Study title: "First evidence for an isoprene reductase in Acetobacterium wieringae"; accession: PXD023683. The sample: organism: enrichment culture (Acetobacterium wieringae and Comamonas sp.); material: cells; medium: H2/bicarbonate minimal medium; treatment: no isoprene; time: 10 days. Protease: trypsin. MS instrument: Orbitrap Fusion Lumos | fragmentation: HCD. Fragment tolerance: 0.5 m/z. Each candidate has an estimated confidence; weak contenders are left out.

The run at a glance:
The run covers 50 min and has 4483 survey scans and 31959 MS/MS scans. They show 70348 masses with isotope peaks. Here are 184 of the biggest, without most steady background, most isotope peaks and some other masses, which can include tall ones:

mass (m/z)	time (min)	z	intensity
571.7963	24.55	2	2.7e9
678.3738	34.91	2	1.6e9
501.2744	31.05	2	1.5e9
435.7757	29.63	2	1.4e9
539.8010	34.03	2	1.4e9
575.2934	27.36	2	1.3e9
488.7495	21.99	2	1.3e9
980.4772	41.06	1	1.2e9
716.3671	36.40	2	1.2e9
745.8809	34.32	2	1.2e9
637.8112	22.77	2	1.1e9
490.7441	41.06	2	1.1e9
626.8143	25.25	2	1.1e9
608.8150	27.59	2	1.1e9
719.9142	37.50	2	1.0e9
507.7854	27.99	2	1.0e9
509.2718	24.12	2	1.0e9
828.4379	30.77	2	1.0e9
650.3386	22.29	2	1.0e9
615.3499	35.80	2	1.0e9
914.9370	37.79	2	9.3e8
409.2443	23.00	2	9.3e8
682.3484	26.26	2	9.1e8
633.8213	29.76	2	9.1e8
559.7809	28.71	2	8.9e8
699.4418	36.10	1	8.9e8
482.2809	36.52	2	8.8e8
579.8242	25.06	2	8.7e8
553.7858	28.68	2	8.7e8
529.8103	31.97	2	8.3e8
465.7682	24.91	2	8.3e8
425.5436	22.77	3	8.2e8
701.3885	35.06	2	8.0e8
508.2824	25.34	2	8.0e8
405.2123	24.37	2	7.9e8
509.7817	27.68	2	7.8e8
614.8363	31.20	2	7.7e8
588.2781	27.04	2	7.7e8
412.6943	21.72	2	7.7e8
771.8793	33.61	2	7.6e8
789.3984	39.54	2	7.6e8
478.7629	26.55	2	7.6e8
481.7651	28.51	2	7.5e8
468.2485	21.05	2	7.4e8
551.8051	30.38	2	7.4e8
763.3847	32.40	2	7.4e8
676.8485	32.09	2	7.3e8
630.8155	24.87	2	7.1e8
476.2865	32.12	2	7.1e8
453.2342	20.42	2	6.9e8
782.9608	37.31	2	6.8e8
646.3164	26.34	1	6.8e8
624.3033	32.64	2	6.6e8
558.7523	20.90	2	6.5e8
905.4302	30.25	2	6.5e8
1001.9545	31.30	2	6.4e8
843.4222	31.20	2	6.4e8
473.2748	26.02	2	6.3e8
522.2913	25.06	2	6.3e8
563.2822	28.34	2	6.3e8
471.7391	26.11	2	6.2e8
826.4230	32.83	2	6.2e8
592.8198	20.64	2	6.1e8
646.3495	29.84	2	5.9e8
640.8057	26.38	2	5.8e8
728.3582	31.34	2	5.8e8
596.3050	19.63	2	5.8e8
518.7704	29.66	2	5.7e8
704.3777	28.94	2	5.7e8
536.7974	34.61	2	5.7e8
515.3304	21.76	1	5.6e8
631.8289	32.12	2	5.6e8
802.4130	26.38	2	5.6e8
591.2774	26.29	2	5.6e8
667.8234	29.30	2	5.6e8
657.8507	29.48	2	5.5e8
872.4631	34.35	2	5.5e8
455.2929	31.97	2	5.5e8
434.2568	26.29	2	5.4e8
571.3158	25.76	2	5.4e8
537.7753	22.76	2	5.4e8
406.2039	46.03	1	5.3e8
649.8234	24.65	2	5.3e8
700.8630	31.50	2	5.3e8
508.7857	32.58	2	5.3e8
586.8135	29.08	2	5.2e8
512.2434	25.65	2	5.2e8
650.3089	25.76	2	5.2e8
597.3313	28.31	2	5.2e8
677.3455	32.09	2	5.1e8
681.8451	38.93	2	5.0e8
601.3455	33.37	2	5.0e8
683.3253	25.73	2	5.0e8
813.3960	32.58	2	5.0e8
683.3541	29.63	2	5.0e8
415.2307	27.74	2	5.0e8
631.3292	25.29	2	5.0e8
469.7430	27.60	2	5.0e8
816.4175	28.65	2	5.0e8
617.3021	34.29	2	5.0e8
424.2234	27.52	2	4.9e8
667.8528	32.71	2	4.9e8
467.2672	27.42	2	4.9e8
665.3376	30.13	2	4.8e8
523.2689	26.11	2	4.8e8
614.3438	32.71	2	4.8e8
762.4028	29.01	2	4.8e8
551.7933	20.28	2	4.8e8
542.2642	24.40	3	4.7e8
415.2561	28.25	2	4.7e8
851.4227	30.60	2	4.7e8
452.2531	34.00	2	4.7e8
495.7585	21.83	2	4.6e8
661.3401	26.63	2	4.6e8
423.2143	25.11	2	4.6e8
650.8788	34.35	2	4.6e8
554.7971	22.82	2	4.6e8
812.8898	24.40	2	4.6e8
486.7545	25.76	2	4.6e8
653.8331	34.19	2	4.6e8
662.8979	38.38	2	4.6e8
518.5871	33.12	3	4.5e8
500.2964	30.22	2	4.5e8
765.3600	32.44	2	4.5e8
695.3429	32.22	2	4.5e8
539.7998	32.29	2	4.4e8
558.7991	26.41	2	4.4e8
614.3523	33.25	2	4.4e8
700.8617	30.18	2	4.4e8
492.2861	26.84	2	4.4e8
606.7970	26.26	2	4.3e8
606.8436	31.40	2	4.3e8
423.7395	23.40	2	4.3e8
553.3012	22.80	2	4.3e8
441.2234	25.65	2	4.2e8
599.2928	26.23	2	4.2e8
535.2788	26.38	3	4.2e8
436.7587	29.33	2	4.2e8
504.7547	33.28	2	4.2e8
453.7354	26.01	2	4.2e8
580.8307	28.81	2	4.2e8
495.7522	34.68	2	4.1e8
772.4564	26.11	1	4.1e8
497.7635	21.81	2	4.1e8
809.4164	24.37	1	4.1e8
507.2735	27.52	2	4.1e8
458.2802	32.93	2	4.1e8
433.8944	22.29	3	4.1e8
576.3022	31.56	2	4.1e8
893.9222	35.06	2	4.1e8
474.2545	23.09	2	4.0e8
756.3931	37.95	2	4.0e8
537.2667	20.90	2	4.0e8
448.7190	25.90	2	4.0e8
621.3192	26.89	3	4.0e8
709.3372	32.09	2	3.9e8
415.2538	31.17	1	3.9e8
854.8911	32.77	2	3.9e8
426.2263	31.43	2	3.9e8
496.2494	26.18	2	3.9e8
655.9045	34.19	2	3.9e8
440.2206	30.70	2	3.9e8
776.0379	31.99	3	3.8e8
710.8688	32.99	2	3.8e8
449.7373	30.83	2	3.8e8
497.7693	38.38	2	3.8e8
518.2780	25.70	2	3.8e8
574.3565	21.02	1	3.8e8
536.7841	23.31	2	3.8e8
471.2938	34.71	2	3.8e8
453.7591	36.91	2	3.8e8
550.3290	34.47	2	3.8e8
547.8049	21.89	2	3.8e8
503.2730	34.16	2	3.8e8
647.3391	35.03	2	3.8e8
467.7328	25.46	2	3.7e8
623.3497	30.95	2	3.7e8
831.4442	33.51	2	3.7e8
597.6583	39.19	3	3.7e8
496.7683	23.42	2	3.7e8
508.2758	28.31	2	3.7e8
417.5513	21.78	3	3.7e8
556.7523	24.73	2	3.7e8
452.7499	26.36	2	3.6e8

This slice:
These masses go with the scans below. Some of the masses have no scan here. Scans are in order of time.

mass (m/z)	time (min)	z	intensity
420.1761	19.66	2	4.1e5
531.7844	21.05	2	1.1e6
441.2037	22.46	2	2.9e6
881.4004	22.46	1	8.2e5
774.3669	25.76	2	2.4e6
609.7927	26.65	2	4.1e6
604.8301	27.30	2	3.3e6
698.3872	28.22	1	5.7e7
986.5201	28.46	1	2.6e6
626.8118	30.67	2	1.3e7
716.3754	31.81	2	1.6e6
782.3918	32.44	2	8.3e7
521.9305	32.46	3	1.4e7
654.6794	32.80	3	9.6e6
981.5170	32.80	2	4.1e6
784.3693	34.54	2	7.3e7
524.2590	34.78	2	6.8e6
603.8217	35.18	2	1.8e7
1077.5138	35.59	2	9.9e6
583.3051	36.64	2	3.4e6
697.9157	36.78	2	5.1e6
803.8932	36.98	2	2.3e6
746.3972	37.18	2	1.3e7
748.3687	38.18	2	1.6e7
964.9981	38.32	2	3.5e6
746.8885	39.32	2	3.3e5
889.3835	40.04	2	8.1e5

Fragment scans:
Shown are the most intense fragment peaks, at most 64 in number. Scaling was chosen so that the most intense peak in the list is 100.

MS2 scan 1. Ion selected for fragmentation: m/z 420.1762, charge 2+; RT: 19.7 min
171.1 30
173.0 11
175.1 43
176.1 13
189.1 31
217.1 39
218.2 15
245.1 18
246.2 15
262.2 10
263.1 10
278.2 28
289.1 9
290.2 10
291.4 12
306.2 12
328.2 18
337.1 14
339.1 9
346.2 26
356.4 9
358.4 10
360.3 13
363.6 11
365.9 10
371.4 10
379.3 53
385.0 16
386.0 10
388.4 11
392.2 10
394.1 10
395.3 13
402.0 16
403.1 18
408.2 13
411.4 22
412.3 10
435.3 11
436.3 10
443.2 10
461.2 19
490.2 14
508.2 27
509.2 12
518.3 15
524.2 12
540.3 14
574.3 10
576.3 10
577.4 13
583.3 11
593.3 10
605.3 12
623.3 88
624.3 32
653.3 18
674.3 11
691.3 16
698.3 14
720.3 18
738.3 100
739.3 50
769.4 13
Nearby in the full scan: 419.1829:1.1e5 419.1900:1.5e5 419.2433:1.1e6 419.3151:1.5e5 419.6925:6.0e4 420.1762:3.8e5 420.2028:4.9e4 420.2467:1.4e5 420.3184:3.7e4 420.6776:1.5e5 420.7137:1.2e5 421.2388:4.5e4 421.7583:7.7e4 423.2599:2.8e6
Peptide: TDDETMK
P(correct): 98%
Fragment assignments: 189.1 a2 | 217.1 b2 | 278.2 y2 | 379.3 y3 | 411.4 parent-H2O(2+) | 443.2 b4-H2O | 461.2 b4 | 490.2 y4-H2O | 508.2 y4 | 509.2 y4 M+1 | 605.3 y5-H2O | 623.3 y5 | 624.3 y5 M+1 | 720.3 y6-H2O | 738.3 y6 | 739.3 y6 M+1

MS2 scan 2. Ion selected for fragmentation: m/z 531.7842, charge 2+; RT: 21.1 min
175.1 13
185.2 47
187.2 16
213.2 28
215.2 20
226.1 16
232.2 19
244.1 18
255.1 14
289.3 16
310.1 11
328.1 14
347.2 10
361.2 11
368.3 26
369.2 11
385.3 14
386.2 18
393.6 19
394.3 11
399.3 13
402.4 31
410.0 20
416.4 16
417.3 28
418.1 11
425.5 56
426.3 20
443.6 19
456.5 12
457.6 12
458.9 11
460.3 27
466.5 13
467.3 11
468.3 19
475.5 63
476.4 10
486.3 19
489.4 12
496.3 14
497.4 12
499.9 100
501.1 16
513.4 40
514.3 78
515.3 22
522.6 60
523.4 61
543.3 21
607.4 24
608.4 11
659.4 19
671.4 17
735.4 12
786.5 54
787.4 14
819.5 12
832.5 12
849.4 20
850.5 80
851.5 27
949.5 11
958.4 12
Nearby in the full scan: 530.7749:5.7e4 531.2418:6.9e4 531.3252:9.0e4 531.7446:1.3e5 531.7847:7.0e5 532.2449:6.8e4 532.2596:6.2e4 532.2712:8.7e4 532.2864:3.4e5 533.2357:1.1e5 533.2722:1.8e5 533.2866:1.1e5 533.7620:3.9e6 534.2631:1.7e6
Peptide: IVDKM[+15.9949]VEGR
P(correct): 99%
Fragment assignments: 175.1 y1 | 185.2 a2 | 213.2 b2 | 215.2 y2-NH3 | 232.2 y2 | 361.2 y3 | 368.3 y6(2+) | 456.5 b4 | 460.3 y4 | 475.5 y8(2+) | 522.6 parent-H2O(2+) | 607.4 y5 | 608.4 y5 M+1 | 735.4 y6 | 850.5 y7 | 851.5 y7 M+1 | 949.5 y8

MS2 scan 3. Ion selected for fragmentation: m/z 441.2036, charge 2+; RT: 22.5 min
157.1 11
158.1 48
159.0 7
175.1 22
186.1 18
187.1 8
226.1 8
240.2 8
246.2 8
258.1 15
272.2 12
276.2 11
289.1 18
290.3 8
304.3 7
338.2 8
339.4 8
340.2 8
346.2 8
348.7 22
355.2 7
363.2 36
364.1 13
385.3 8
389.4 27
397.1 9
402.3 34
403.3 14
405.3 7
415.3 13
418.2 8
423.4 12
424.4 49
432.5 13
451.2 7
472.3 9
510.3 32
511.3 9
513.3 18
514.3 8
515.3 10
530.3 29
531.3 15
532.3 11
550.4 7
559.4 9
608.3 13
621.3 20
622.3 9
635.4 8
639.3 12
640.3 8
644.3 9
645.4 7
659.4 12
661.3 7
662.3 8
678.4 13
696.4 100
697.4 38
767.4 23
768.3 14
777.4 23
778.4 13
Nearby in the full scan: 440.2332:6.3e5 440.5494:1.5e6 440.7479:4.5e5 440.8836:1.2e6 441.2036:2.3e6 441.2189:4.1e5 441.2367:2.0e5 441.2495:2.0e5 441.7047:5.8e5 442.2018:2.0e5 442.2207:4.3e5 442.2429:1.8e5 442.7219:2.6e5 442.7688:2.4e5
Peptide: NAGEFSEK
P(correct): 98%
Fragment assignments: 158.1 a2 | 186.1 b2 | 226.1 b3-NH3 | 276.2 y2 | 346.2 y3-NH3 | 348.7 y6(2+) | 355.2 b4-NH3 | 363.2 y3 | 432.5 parent-H2O(2+) | 510.3 y4 | 511.3 y4 M+1 | 621.3 y5-H2O | 639.3 y5 | 678.4 y6-H2O | 696.4 y6 | 697.4 y6 M+1 | 767.4 y7 | 768.3 y7 M+1

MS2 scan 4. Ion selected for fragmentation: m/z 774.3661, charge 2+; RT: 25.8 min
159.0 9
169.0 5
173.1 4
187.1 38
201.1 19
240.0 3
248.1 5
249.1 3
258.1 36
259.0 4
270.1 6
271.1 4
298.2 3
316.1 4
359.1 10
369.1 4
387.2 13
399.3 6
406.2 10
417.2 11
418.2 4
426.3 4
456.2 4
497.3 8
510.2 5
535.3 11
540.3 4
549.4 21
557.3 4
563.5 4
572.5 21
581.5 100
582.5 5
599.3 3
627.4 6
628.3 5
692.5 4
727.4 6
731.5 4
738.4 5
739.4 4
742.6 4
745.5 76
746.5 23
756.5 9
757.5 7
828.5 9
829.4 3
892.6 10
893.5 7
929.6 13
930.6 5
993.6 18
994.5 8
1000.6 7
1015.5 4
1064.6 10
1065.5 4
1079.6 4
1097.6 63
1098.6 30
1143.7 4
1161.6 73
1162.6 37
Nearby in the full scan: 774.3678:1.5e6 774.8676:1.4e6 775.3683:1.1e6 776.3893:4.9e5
Peptide: GEAEPATM[+15.9949]PIESATK
P(correct): 99%
Fragment assignments: 159.0 a2 | 169.0 b2-H2O | 187.1 b2 | 248.1 y2 | 258.1 b3 | 359.1 a4 | 369.1 b4-H2O | 387.2 b4 | 406.2 y4 | 456.2 a5 | 497.3 y9(2+) | 535.3 y5 | 572.5 y11-H2O(2+) | 581.5 y11(2+) | 727.4 y7-H2O | 745.5 y7 | 746.5 y7 M+1 | 892.6 y8 | 893.5 y8 M+1 | 993.6 y9 | 994.5 y9 M+1 | 1064.6 y10 | 1065.5 y10 M+1 | 1143.7 y11-H2O | 1161.6 y11 | 1162.6 y11 M+1

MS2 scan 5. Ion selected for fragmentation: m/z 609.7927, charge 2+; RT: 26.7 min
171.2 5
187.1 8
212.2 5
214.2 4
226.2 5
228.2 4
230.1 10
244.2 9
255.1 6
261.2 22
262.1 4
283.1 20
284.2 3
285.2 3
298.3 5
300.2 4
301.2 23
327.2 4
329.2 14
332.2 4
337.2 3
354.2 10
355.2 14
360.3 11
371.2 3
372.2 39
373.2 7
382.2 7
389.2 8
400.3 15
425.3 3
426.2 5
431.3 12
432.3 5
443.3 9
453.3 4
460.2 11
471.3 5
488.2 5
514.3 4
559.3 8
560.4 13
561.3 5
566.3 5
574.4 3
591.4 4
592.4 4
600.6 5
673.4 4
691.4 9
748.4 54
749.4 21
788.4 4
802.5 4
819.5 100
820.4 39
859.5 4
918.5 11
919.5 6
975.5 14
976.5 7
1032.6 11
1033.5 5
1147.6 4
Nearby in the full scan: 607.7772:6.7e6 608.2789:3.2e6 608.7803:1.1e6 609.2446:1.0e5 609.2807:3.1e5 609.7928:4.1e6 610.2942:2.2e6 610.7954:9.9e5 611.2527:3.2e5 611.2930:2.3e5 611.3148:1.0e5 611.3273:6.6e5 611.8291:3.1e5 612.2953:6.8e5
Peptide: AN[+0.9840]GGVAGMEAVNK
P(correct): 99%
Fragment assignments: 187.1 b2 | 226.2 b3-H2O | 244.2 b3 | 261.2 y2 | 283.1 b4-H2O | 301.2 b4 | 360.3 y3 | 372.2 a5 | 382.2 b5-H2O | 400.3 b5 | 431.3 y4 | 443.3 a6 | 453.3 b6-H2O | 471.3 b6 | 560.4 y5 | 561.3 y5 M+1 | 574.4 y12(2+) | 673.4 y6-H2O | 691.4 y6 | 748.4 y7 | 749.4 y7 M+1 | 788.4 b9 | 802.5 y8-NH3 | 819.5 y8 | 820.4 y8 M+1 | 859.5 b10 | 918.5 y9 | 919.5 y9 M+1 | 975.5 y10 | 976.5 y10 M+1 | 1032.6 y11 | 1033.5 y11 M+1 | 1147.6 y12

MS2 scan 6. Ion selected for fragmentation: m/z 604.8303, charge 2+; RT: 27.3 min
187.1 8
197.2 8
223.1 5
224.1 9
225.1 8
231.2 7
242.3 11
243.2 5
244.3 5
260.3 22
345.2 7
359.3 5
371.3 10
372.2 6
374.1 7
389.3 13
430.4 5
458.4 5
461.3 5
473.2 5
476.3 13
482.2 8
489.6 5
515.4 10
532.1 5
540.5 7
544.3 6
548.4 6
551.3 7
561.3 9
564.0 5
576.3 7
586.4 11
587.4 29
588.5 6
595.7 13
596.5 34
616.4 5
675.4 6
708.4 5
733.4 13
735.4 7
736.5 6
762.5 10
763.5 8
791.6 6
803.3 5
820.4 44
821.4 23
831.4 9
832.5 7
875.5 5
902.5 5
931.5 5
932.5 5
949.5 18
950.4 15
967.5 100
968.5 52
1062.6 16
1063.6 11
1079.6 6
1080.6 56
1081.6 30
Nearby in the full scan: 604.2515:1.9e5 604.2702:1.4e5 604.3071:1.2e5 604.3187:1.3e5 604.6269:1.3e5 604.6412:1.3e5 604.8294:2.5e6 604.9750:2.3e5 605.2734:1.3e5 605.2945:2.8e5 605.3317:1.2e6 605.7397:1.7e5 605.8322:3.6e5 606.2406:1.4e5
Peptide: KLFSEQSELK
P(correct): 99%
Fragment assignments: 224.1 b2-H2O | 242.3 b2 | 260.3 y2 | 371.3 b3-H2O or y3-H2O | 389.3 y3 or b3 | 476.3 y4 or b4 | 586.4 y5-H2O | 587.4 b5-H2O or y5-NH3 | 733.4 y6 or b6 | 820.4 y7 | 821.4 y7 M+1 | 931.5 b8-H2O | 949.5 b8 | 967.5 y8 | 968.5 y8 M+1 | 1062.6 b9 | 1080.6 y9 | 1081.6 y9 M+1

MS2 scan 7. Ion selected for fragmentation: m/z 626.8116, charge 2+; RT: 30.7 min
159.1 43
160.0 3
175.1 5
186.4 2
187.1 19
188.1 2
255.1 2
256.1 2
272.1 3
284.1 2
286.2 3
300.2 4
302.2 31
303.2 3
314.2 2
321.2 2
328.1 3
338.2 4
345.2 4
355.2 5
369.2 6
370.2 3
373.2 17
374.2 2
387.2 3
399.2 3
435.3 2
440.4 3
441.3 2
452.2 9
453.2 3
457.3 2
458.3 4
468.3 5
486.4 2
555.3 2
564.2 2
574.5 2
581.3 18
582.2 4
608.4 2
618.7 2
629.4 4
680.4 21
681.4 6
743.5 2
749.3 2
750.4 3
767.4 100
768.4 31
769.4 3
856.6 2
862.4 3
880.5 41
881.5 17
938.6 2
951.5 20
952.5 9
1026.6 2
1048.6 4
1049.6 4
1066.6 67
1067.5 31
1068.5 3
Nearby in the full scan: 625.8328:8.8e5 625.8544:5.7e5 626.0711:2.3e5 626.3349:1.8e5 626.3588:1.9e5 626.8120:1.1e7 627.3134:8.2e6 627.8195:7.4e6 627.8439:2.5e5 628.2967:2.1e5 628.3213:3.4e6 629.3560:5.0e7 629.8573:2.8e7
Peptide: SVDALSVENYR
P(correct): 99%
Fragment assignments: 159.1 a2 | 175.1 y1 | 187.1 b2 | 284.1 b3-H2O | 302.2 b3 | 338.2 y2 | 345.2 a4 | 355.2 b4-H2O | 373.2 b4 | 374.2 b4 M+1 | 452.2 y3 | 453.2 y3 M+1 | 458.3 a5 | 468.3 b5-H2O | 486.4 b5 | 555.3 b6-H2O | 564.2 y4-NH3 | 581.3 y4 | 582.2 y4 M+1 | 680.4 y5 | 681.4 y5 M+1 | 749.3 y6-H2O | 750.4 y6-NH3 | 767.4 y6 | 768.4 y6 M+1 | 862.4 y7-H2O | 880.5 y7 | 881.5 y7 M+1 | 951.5 y8 | 952.5 y8 M+1 | 1048.6 y9-H2O | 1049.6 y9-NH3 | 1066.6 y9 | 1067.5 y9 M+1

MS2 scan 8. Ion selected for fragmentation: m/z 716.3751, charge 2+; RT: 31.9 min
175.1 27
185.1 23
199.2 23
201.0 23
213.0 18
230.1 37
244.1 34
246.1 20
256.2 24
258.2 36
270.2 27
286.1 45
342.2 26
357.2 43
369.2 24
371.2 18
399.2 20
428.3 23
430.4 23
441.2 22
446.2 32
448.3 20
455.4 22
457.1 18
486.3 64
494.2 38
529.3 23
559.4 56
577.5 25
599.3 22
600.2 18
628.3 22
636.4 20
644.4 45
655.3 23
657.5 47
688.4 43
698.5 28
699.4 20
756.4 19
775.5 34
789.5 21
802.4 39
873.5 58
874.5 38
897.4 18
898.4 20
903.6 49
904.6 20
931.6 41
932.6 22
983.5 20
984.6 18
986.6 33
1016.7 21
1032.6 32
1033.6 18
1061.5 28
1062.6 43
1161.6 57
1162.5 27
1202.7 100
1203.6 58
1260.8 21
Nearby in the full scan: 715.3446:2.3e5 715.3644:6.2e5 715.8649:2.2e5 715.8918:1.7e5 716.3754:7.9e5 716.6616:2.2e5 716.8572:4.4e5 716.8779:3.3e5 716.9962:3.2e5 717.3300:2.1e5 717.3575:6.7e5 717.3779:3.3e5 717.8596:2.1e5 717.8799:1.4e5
Peptide: TQSEIANELAISR
P(correct): 99%
Fragment assignments: 175.1 y1 | 213.0 b2-NH3 | 230.1 b2 | 428.3 y4-H2O or b4-H2O | 446.2 b4 or y4 | 559.4 y5 or b5 | 688.4 y6 | 802.4 y7 | 873.5 y8 | 874.5 y8 M+1 | 986.6 y9 | 1202.7 y11 | 1203.6 y11 M+1

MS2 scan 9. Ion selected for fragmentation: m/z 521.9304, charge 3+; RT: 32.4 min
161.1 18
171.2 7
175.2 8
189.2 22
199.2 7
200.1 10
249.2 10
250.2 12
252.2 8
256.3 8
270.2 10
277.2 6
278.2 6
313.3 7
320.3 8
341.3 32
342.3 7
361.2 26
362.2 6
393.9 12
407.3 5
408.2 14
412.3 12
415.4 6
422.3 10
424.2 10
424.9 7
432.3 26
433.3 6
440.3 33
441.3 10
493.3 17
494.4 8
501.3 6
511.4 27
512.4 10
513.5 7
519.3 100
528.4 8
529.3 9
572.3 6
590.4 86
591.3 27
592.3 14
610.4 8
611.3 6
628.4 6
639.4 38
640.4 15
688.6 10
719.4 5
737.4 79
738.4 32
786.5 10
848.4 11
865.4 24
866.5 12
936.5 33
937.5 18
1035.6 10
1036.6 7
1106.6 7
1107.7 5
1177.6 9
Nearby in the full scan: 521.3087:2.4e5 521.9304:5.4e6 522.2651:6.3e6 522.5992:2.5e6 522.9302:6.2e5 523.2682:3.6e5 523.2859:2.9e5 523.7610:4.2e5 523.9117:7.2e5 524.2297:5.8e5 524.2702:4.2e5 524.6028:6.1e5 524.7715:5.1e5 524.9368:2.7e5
Peptide: STPTAAVAQFASAGER
P(correct): 99%
Fragment assignments: 161.1 a2 | 171.2 b2-H2O | 175.2 y1 | 189.2 b2 | 341.3 b8-H2O(2+) | 361.2 y3 | 362.2 y3 M+1 | 424.2 y8-H2O(2+) | 432.3 y4 | 440.3 b5-H2O | 441.3 b5-H2O M+1 | 511.4 b6-H2O | 512.4 b6-H2O M+1 | 519.3 y5 | 529.3 b6 | 572.3 y6-H2O | 590.4 y6 | 591.3 y6 M+1 | 610.4 b7-H2O | 628.4 b7 | 639.4 y13(2+) | 688.6 y14(2+) | 719.4 y7-H2O | 737.4 y7 | 738.4 y7 M+1 | 848.4 y8-NH3 | 865.4 y8 | 866.5 y8 M+1 | 936.5 y9 | 937.5 y9 M+1 | 1035.6 y10 | 1036.6 y10 M+1 | 1106.6 y11 | 1107.7 y11 M+1 | 1177.6 y12

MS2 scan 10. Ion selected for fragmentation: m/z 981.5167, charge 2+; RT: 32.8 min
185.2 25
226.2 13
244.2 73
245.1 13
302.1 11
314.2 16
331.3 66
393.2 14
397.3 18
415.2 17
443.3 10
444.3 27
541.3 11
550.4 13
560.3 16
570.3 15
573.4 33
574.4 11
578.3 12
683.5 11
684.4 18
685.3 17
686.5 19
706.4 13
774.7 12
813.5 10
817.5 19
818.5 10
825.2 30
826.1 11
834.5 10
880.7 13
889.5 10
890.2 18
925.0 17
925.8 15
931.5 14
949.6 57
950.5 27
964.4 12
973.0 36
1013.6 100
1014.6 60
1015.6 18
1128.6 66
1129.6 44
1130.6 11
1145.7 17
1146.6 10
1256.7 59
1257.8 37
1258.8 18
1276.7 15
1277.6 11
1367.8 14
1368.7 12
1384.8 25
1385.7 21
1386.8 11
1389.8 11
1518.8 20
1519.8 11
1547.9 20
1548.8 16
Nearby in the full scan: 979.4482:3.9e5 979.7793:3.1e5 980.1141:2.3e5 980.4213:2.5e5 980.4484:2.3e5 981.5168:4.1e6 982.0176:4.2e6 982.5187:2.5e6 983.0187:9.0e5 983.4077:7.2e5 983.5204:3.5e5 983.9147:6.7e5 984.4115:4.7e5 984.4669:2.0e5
Peptide: IAETYQKDPVMIEISPK
P(correct): 99%
Fragment assignments: 185.2 b2 | 226.2 y2-H2O | 244.2 y2 | 314.2 b3 | 331.3 y3 | 397.3 b4-H2O | 415.2 b4 | 444.3 y4 | 550.4 a5 | 560.3 b5-H2O | 573.4 y5 | 574.4 y5 M+1 | 578.3 b5 | 686.5 y6 | 706.4 b6 | 774.7 y13(2+) | 817.5 y7 | 818.5 y7 M+1 | 825.2 y14(2+) | 834.5 b7 | 880.7 y15-H2O(2+) | 889.5 y15(2+) | 925.0 y16(2+) | 931.5 b8-H2O | 949.6 b8 | 950.5 b8 M+1 | 973.0 parent-H2O(2+) | 1013.6 y9 | 1014.6 y9 M+1 | 1128.6 y10 | 1129.6 y10 M+1 | 1145.7 b10 | 1146.6 b10 M+1 | 1256.7 y11 | 1257.8 y11 M+1 | 1276.7 b11 | 1277.6 b11 M+1 | 1367.8 y12-NH3 | 1368.7 y12-NH3 M+1 | 1384.8 y12 | 1385.7 y12 M+1 | 1389.8 b12 | 1518.8 b13 | 1519.8 b13 M+1 | 1547.9 y13 | 1548.8 y13 M+1

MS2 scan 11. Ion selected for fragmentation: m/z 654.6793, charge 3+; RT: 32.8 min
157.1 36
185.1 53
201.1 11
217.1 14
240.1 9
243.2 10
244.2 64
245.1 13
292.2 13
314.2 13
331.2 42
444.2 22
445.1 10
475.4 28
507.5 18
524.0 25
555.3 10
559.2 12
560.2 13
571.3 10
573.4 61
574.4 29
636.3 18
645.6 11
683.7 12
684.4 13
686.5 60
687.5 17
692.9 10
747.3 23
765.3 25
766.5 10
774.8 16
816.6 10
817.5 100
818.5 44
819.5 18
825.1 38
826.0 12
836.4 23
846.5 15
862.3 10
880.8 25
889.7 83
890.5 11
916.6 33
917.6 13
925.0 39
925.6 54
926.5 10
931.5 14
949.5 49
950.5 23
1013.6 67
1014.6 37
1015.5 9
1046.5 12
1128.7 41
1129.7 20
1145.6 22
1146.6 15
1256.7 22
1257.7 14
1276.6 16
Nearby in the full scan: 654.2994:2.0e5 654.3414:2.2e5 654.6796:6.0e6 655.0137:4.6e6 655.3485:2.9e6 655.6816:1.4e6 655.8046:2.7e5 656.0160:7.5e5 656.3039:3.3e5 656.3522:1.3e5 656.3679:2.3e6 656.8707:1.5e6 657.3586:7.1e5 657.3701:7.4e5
Same neutral mass as scan 10, in a different charge state and at about the same time. The peaks in common include scan 10's y7, y9, y10, y11, y13(2+), y14(2+), y15(2+) and y16(2+).
Peptide: IAETYQKDPVMIEISPK
P(correct): 99%
Fragment assignments: 157.1 a2 | 185.1 b2 | 244.2 y2 | 314.2 b3 | 331.2 y3 | 444.2 y4 | 475.4 b8(2+) | 507.5 y9(2+) | 524.0 b9(2+) | 573.4 y5 | 574.4 y5 M+1 | 686.5 y6 | 687.5 y6 M+1 | 692.9 y12(2+) | 774.8 y13(2+) | 817.5 y7 | 818.5 y7 M+1 | 825.1 y14(2+) | 889.7 y15(2+) | 916.6 y8 | 917.6 y8 M+1 | 925.0 y16(2+) | 931.5 b8-H2O | 949.5 b8 | 950.5 b8 M+1 | 1013.6 y9 | 1014.6 y9 M+1 | 1046.5 b9 | 1128.7 y10 | 1129.7 y10 M+1 | 1145.6 b10 | 1146.6 b10 M+1 | 1256.7 y11 | 1257.7 y11 M+1 | 1276.6 b11

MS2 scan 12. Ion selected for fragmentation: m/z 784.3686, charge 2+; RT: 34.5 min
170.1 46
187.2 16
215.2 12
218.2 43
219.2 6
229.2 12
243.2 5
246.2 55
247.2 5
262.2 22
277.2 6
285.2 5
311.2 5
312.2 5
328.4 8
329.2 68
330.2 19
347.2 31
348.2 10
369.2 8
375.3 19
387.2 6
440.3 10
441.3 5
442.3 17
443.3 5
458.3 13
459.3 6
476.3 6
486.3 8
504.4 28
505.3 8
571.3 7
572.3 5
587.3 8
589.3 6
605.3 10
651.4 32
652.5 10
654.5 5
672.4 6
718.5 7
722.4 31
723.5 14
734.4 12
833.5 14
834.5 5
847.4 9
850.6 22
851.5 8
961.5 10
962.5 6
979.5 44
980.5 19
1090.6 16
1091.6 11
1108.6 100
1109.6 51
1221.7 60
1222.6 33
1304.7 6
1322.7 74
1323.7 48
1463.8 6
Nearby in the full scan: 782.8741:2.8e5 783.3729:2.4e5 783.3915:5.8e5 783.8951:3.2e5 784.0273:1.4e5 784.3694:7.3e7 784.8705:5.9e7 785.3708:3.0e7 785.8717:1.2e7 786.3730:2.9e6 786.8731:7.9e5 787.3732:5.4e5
Peptide: NMTIEEQAFEIDK
P(correct): 99%
Fragment assignments: 218.2 a2 | 229.2 b2-NH3 | 246.2 b2 | 262.2 y2 | 329.2 b3-H2O | 347.2 b3 | 375.3 y3 | 442.3 b4-H2O | 486.3 y4-H2O | 504.4 y4 | 505.3 y4 M+1 | 571.3 b5-H2O | 589.3 b5 | 651.4 y5 | 652.5 y5 M+1 | 718.5 b6 | 722.4 y6 | 723.5 y6 M+1 | 833.5 y7-NH3 | 834.5 y7-NH3 M+1 | 850.6 y7 | 851.5 y7 M+1 | 961.5 y8-H2O | 979.5 y8 | 980.5 y8 M+1 | 1090.6 y9-H2O | 1108.6 y9 | 1109.6 y9 M+1 | 1221.7 y10 | 1222.6 y10 M+1 | 1304.7 y11-H2O | 1322.7 y11 | 1323.7 y11 M+1

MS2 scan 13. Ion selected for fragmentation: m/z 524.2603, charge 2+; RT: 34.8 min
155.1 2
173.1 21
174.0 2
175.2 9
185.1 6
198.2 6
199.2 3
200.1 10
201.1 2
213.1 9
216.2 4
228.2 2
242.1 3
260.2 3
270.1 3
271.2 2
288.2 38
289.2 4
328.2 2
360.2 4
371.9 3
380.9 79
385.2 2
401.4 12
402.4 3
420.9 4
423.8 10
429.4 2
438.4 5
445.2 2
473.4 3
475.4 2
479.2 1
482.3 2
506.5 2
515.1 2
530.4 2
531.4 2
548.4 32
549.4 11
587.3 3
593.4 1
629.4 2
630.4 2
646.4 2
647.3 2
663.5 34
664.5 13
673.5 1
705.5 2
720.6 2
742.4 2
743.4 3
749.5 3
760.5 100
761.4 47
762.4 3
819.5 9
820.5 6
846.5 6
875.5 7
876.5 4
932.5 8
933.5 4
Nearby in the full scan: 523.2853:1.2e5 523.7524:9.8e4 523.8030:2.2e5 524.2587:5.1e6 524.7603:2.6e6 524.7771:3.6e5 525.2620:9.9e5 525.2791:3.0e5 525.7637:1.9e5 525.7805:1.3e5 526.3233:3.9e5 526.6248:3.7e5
Peptide: N[+0.9840]GDPDFIIR
P(correct): 98%
Fragment assignments: 173.1 b2 | 175.2 y1 | 260.2 a3 | 270.1 b3-H2O | 288.2 y2 or b3 | 380.9 y6(2+) | 385.2 b4 | 401.4 y3 | 402.4 y3 M+1 | 438.4 y7(2+) | 548.4 y4 | 549.4 y4 M+1 | 646.4 y5-NH3 | 647.3 b6 | 663.5 y5 | 664.5 y5 M+1 | 760.5 y6 | 761.4 y6 M+1 | 875.5 y7 | 876.5 y7 M+1 | 932.5 y8 | 933.5 y8 M+1

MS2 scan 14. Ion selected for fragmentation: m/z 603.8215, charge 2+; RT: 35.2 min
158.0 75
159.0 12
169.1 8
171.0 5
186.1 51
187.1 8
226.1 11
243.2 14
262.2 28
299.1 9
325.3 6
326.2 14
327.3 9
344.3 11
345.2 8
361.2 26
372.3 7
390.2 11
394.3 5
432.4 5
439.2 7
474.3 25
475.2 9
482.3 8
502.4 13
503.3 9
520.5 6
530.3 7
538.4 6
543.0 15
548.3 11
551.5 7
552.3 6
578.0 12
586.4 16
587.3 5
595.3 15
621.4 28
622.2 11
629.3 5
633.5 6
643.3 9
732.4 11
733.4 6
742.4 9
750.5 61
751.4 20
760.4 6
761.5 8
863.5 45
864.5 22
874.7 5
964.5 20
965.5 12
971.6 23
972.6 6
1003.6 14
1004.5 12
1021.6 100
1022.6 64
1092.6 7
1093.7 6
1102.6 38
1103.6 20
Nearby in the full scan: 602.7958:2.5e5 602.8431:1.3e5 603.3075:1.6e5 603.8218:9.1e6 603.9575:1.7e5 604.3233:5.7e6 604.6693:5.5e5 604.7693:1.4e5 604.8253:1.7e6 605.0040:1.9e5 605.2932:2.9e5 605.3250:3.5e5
Peptide: NAGTIEFLVDK
P(correct): 99%
Fragment assignments: 158.0 a2 | 169.1 b2-NH3 | 186.1 b2 | 226.1 b3-NH3 | 243.2 b3 | 262.2 y2 | 326.2 b4-H2O | 344.3 b4 or y3-NH3 | 361.2 y3 | 432.4 y7(2+) | 439.2 b5-H2O | 474.3 y4 | 475.2 y4 M+1 | 502.4 y9-H2O(2+) | 586.4 b6 | 587.3 b6 M+1 | 621.4 y5 | 622.2 y5 M+1 | 732.4 y6-H2O | 750.5 y6 | 751.4 y6 M+1 | 863.5 y7 | 864.5 y7 M+1 | 964.5 y8 | 965.5 y8 M+1 | 1003.6 y9-H2O | 1021.6 y9 | 1022.6 y9 M+1 | 1092.6 y10 | 1093.7 y10 M+1

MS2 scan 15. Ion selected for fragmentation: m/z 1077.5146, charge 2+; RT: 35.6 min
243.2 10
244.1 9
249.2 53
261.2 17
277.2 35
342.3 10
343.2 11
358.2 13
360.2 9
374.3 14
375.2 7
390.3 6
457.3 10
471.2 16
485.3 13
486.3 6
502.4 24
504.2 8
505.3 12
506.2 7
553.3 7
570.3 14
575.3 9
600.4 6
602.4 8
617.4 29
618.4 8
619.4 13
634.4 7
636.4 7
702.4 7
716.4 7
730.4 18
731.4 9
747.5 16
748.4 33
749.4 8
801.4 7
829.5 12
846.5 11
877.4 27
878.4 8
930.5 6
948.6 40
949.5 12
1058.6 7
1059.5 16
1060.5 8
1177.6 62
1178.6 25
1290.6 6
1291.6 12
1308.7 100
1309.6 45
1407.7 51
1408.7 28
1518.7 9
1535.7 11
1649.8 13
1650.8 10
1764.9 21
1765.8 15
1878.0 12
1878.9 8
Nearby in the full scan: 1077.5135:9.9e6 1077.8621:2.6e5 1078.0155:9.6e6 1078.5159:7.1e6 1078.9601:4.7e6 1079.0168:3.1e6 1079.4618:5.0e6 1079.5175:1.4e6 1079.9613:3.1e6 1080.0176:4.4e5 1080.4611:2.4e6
Peptide: YILDNQVMTQAEMDQLNK
P(correct): 99%
Fragment assignments: 243.2 y2-H2O | 249.2 a2 | 261.2 y2 | 277.2 b2 | 374.3 y3 | 390.3 b3 | 485.3 y4-NH3 | 502.4 y4 | 505.3 b4 | 600.4 y5-NH3 | 602.4 b5-NH3 | 617.4 y5 | 618.4 y5 M+1 | 619.4 b5 | 730.4 b6-NH3 or y6-H2O | 747.5 b6 | 748.4 y6 | 749.4 y6 M+1 | 829.5 b7-NH3 | 846.5 b7 | 877.4 y7 | 878.4 y7 M+1 | 948.6 y8 | 1058.6 y9-H2O | 1059.5 y9-NH3 | 1177.6 y10 | 1178.6 y10 M+1 | 1290.6 y11-H2O | 1291.6 y11-NH3 | 1308.7 y11 | 1309.6 y11 M+1 | 1407.7 y12 | 1408.7 y12 M+1 | 1518.7 y13-NH3 | 1535.7 y13 | 1649.8 y14 | 1650.8 y14 M+1 | 1764.9 y15 | 1765.8 y15 M+1 | 1878.0 y16 | 1878.9 y16 M+1

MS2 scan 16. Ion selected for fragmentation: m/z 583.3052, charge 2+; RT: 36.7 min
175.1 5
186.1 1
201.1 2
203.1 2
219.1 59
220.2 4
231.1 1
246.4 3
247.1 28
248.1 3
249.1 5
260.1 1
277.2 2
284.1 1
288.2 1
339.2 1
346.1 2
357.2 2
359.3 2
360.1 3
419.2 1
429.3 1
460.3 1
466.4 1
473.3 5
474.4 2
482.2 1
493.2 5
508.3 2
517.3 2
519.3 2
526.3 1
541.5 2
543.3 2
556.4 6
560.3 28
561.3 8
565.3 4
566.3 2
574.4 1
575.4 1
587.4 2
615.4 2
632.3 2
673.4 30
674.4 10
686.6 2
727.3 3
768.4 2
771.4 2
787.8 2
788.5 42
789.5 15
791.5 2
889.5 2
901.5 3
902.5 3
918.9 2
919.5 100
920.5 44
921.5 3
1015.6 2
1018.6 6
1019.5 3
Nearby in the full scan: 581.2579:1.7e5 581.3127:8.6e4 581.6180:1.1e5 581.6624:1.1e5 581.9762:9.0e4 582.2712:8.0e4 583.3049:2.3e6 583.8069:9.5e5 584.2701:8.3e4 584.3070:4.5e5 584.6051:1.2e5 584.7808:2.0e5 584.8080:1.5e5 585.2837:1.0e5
Peptide: FVMDISNALR
P(correct): 99%
Fragment assignments: 175.1 y1 | 219.1 a2 | 247.1 b2 | 359.3 y3 | 360.1 b3-H2O | 473.3 y4 | 474.4 y4 M+1 | 493.2 b4 | 560.3 y5 | 561.3 y5 M+1 | 673.4 y6 | 674.4 y6 M+1 | 788.5 y7 | 789.5 y7 M+1 | 901.5 y8-H2O | 902.5 y8-NH3 | 919.5 y8 | 920.5 y8 M+1 | 1018.6 y9 | 1019.5 y9 M+1

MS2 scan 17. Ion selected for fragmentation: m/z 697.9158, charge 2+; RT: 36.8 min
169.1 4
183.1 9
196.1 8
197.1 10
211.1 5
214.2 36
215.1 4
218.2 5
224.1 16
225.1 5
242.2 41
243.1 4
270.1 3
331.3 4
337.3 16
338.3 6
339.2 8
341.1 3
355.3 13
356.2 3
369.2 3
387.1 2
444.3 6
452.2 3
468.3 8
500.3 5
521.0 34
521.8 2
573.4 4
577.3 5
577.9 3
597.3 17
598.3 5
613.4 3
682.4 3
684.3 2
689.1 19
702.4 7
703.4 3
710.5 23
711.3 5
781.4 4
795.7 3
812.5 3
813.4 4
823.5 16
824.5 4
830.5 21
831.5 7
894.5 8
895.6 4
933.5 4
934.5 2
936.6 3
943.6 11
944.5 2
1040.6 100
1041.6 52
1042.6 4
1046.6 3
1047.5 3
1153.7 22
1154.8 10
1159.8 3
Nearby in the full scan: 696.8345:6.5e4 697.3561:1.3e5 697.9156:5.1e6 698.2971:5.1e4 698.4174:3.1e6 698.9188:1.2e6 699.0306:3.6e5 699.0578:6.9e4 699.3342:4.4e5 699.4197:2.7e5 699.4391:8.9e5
Peptide: QIIPIQEEILAK
P(correct): 99%
Fragment assignments: 214.2 a2 | 218.2 y2 | 224.1 b2-H2O | 242.2 b2 | 331.3 y3 | 337.3 b3-H2O | 355.3 b3 | 356.2 b3 M+1 | 444.3 y4 | 452.2 b4 | 521.0 y9(2+) | 573.4 y5 | 689.1 parent-H2O(2+) | 702.4 y6 | 703.4 y6 M+1 | 812.5 y7-H2O | 813.4 y7-NH3 | 830.5 y7 | 831.5 y7 M+1 | 933.5 b8-H2O | 943.6 y8 | 944.5 y8 M+1 | 1040.6 y9 | 1041.6 y9 M+1 | 1046.6 b9-H2O | 1153.7 y10 | 1154.8 y10 M+1 | 1159.8 b10-H2O

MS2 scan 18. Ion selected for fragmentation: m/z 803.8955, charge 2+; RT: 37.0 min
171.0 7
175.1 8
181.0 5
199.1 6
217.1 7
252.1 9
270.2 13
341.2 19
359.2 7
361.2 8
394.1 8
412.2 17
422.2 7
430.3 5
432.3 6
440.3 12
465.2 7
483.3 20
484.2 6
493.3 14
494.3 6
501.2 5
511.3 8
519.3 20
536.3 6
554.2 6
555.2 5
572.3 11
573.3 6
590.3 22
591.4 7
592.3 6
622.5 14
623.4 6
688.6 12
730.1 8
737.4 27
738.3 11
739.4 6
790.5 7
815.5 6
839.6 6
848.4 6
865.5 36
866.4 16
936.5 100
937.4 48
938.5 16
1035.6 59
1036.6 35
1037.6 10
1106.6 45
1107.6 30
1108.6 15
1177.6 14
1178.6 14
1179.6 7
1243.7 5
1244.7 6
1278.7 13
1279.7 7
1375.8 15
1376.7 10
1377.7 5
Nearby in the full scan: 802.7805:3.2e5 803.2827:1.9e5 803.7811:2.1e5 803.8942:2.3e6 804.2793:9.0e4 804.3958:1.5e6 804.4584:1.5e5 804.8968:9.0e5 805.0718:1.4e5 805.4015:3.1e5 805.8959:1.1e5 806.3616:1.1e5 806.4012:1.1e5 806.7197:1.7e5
Against scan 9, this peptide measures about 43.01 Da heavier. Shared peaks include scan 9's y6, y7, y8, y9, y10, y11, y12 and y14(2+). Shifted by that mass: scan 9's b6 to 572.3.
Peptide: [+43.0058]-STPTAAVAQFASAGER
P(correct): 75%
Fragment assignments: 175.1 y1 | 361.2 y3 | 412.2 b4-H2O | 430.3 b4 | 432.3 y4 | 483.3 b5-H2O | 484.2 b5-H2O M+1 | 501.2 b5 | 519.3 y5 | 554.2 b6-H2O | 572.3 b6 | 590.3 y6 | 591.4 y6 M+1 | 688.6 y14(2+) | 730.1 y15-H2O(2+) | 737.4 y7 | 738.3 y7 M+1 | 848.4 y8-NH3 | 865.5 y8 | 866.4 y8 M+1 | 936.5 y9 | 937.4 y9 M+1 | 1035.6 y10 | 1036.6 y10 M+1 | 1106.6 y11 | 1107.6 y11 M+1 | 1177.6 y12 | 1278.7 y13 | 1279.7 y13 M+1 | 1375.8 y14 | 1376.7 y14 M+1

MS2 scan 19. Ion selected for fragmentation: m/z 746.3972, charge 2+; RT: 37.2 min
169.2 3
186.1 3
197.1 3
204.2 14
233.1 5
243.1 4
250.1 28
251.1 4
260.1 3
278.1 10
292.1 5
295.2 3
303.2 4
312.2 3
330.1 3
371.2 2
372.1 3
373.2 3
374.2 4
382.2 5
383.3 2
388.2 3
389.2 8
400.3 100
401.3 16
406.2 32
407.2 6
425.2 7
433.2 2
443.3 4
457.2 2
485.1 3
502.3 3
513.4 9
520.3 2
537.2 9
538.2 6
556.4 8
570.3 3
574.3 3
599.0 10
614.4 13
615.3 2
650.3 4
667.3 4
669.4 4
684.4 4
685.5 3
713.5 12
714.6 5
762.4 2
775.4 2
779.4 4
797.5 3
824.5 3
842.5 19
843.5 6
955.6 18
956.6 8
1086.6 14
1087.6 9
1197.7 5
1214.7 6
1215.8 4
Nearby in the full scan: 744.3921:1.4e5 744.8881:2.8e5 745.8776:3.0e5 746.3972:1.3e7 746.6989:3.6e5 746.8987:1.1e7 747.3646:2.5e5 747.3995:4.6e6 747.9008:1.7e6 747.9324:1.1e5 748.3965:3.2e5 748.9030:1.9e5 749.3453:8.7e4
Peptide: NYQMLEVTIPVGK
P(correct): 99%
Fragment assignments: 186.1 y2-H2O | 204.2 y2 | 250.1 a2 | 260.1 b2-H2O | 278.1 b2 | 303.2 y3 | 382.2 y4-H2O | 388.2 b3-H2O | 389.2 b3-NH3 | 400.3 y4 | 401.3 y4 M+1 | 406.2 b3 | 407.2 b3 M+1 | 513.4 y5 | 520.3 b4-NH3 | 537.2 b4 | 599.0 y11-H2O(2+) | 614.4 y6 | 615.3 y6 M+1 | 650.3 b5 | 713.5 y7 | 714.6 y7 M+1 | 762.4 b6-NH3 | 779.4 b6 | 824.5 y8-H2O | 842.5 y8 | 843.5 y8 M+1 | 955.6 y9 | 956.6 y9 M+1 | 1086.6 y10 | 1087.6 y10 M+1 | 1197.7 y11-NH3 | 1214.7 y11 | 1215.8 y11 M+1

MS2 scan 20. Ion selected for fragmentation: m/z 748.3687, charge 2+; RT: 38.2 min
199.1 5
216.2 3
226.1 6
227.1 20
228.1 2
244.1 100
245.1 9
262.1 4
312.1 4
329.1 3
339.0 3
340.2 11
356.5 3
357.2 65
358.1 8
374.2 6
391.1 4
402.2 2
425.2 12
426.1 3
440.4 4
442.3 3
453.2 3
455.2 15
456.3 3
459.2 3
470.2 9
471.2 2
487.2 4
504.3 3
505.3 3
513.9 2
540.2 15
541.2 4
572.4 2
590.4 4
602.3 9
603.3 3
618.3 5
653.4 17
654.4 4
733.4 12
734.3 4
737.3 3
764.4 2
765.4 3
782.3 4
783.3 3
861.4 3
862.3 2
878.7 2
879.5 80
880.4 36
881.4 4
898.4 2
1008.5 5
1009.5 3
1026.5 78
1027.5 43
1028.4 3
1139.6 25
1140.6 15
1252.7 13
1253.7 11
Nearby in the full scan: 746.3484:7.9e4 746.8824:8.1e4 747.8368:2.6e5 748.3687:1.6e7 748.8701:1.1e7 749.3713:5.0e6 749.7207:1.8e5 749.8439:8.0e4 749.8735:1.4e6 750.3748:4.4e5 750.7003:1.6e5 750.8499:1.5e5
Peptide: DQLIFPEIDYDK
P(correct): 99%
Fragment assignments: 216.2 a2 | 226.1 b2-H2O | 227.1 b2-NH3 | 244.1 b2 | 262.1 y2 | 329.1 a3 | 340.2 b3-NH3 | 357.2 b3 | 358.1 b3 M+1 | 425.2 y3 | 426.1 y3 M+1 | 440.4 y7(2+) | 442.3 a4 | 453.2 b4-NH3 | 470.2 b4 | 471.2 b4 M+1 | 513.9 y8(2+) | 540.2 y4 | 541.2 y4 M+1 | 653.4 y5 | 654.4 y5 M+1 | 764.4 y6-H2O | 765.4 y6-NH3 | 782.3 y6 | 783.3 y6 M+1 | 861.4 y7-H2O | 879.5 y7 | 880.4 y7 M+1 | 1008.5 y8-H2O | 1026.5 y8 | 1027.5 y8 M+1 | 1139.6 y9 | 1140.6 y9 M+1 | 1252.7 y10 | 1253.7 y10 M+1

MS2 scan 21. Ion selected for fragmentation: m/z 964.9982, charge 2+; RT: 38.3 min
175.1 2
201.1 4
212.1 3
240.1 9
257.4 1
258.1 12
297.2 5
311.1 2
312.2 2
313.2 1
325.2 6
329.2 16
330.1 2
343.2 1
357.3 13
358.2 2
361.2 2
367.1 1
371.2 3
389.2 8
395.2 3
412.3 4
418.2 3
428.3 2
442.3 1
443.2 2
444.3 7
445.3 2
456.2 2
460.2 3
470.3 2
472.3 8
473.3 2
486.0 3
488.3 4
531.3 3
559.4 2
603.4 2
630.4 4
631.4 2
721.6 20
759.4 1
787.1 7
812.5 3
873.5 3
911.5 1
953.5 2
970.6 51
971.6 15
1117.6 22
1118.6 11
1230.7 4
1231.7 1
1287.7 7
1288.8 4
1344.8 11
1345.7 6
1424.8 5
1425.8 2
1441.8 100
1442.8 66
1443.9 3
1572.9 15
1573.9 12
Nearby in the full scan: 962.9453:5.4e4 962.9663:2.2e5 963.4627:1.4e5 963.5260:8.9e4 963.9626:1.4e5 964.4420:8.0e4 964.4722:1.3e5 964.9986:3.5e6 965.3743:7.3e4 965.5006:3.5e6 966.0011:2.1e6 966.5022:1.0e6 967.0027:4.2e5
Peptide: VTGVMPGGLFPNEVINER
P(correct): 99%
Fragment assignments: 175.1 y1 | 201.1 b2 | 240.1 b3-H2O | 258.1 b3 | 329.2 a4 | 357.3 b4 | 358.2 b4 M+1 | 418.2 y3 | 460.2 a5 | 470.3 b5-H2O | 488.3 b5 | 531.3 y4 | 559.4 y9(2+) | 630.4 y5 | 631.4 y5 M+1 | 721.6 y13(2+) | 759.4 y6 | 787.1 y14(2+) | 812.5 b9 | 873.5 y7 | 970.6 y8 | 971.6 y8 M+1 | 1117.6 y9 | 1118.6 y9 M+1 | 1230.7 y10 | 1231.7 y10 M+1 | 1287.7 y11 | 1288.8 y11 M+1 | 1344.8 y12 | 1345.7 y12 M+1 | 1424.8 y13-NH3 | 1425.8 y13-NH3 M+1 | 1441.8 y13 | 1442.8 y13 M+1 | 1572.9 y14 | 1573.9 y14 M+1

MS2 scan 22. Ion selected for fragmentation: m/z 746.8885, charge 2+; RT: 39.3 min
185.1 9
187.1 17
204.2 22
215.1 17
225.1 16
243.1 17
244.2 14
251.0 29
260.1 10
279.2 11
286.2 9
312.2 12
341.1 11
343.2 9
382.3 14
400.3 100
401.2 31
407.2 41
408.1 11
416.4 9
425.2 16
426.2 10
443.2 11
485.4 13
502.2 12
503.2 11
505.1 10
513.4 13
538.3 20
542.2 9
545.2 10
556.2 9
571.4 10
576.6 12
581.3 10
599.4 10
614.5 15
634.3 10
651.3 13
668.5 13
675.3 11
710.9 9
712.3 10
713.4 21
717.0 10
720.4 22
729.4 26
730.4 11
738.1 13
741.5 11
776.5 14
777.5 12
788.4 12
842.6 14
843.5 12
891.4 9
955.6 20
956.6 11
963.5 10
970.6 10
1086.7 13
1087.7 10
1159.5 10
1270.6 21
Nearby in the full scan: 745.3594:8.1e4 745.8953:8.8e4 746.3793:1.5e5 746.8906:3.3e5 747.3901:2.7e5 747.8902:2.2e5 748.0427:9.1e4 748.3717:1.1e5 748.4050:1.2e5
Compared with scan 19, this peptide measures about 0.98 Da heavier. Recurring here: scan 19's y2, y4, y5, y6, y7, y8, y9 and y10.
Peptide: N[+0.9840]YQMLEVTIPVGK
P(correct): 95%
Fragment assignments: 204.2 y2 | 279.2 b2 | 286.2 y3-NH3 | 382.3 y4-H2O | 400.3 y4 | 401.2 y4 M+1 | 407.2 b3 | 408.1 b3 M+1 | 513.4 y5 | 538.3 b4 | 614.5 y6 | 634.3 b5-NH3 | 651.3 b5 | 713.4 y7 | 738.1 parent-H2O(2+) | 842.6 y8 | 955.6 y9 | 956.6 y9 M+1 | 963.5 b8-NH3 | 1086.7 y10 | 1087.7 y10 M+1

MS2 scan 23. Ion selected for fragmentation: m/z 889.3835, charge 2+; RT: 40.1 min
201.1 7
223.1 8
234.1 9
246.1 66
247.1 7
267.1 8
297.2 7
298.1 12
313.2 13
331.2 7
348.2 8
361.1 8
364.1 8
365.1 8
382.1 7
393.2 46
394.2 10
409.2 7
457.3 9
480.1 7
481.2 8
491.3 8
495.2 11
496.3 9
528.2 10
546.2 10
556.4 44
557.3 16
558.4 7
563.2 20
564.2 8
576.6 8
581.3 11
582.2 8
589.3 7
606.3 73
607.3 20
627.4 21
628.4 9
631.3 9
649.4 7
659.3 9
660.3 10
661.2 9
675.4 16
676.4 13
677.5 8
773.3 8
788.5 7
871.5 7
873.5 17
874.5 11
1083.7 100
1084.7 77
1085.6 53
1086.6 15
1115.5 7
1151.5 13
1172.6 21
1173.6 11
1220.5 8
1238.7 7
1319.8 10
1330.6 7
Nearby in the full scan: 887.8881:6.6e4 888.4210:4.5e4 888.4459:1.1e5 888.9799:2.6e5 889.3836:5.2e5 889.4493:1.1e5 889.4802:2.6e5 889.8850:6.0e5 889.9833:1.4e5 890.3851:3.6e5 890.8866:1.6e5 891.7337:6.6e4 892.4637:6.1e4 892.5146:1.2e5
Peptide: no reliable match

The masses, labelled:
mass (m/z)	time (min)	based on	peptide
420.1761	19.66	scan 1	TDDETMK
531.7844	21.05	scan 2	IVDKM[+15.9949]VEGR
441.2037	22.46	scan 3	NAGEFSEK
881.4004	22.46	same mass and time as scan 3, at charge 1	NAGEFSEK
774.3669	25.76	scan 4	GEAEPATM[+15.9949]PIESATK
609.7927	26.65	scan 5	AN[+0.9840]GGVAGMEAVNK
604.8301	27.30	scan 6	KLFSEQSELK
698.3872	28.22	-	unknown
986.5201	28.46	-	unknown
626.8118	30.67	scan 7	SVDALSVENYR
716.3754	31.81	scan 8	TQSEIANELAISR
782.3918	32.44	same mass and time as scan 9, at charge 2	STPTAAVAQFASAGER
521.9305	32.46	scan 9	STPTAAVAQFASAGER
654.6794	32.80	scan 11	IAETYQKDPVMIEISPK
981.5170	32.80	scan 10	IAETYQKDPVMIEISPK
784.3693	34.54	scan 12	NMTIEEQAFEIDK
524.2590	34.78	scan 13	N[+0.9840]GDPDFIIR
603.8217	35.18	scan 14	NAGTIEFLVDK
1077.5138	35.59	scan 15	YILDNQVMTQAEMDQLNK
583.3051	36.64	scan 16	FVMDISNALR
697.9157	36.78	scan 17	QIIPIQEEILAK
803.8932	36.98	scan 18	[+43.0058]-STPTAAVAQFASAGER (uncertain)
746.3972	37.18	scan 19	NYQMLEVTIPVGK
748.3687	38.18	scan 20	DQLIFPEIDYDK
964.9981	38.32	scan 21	VTGVMPGGLFPNEVINER
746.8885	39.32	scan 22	N[+0.9840]YQMLEVTIPVGK
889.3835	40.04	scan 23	unknown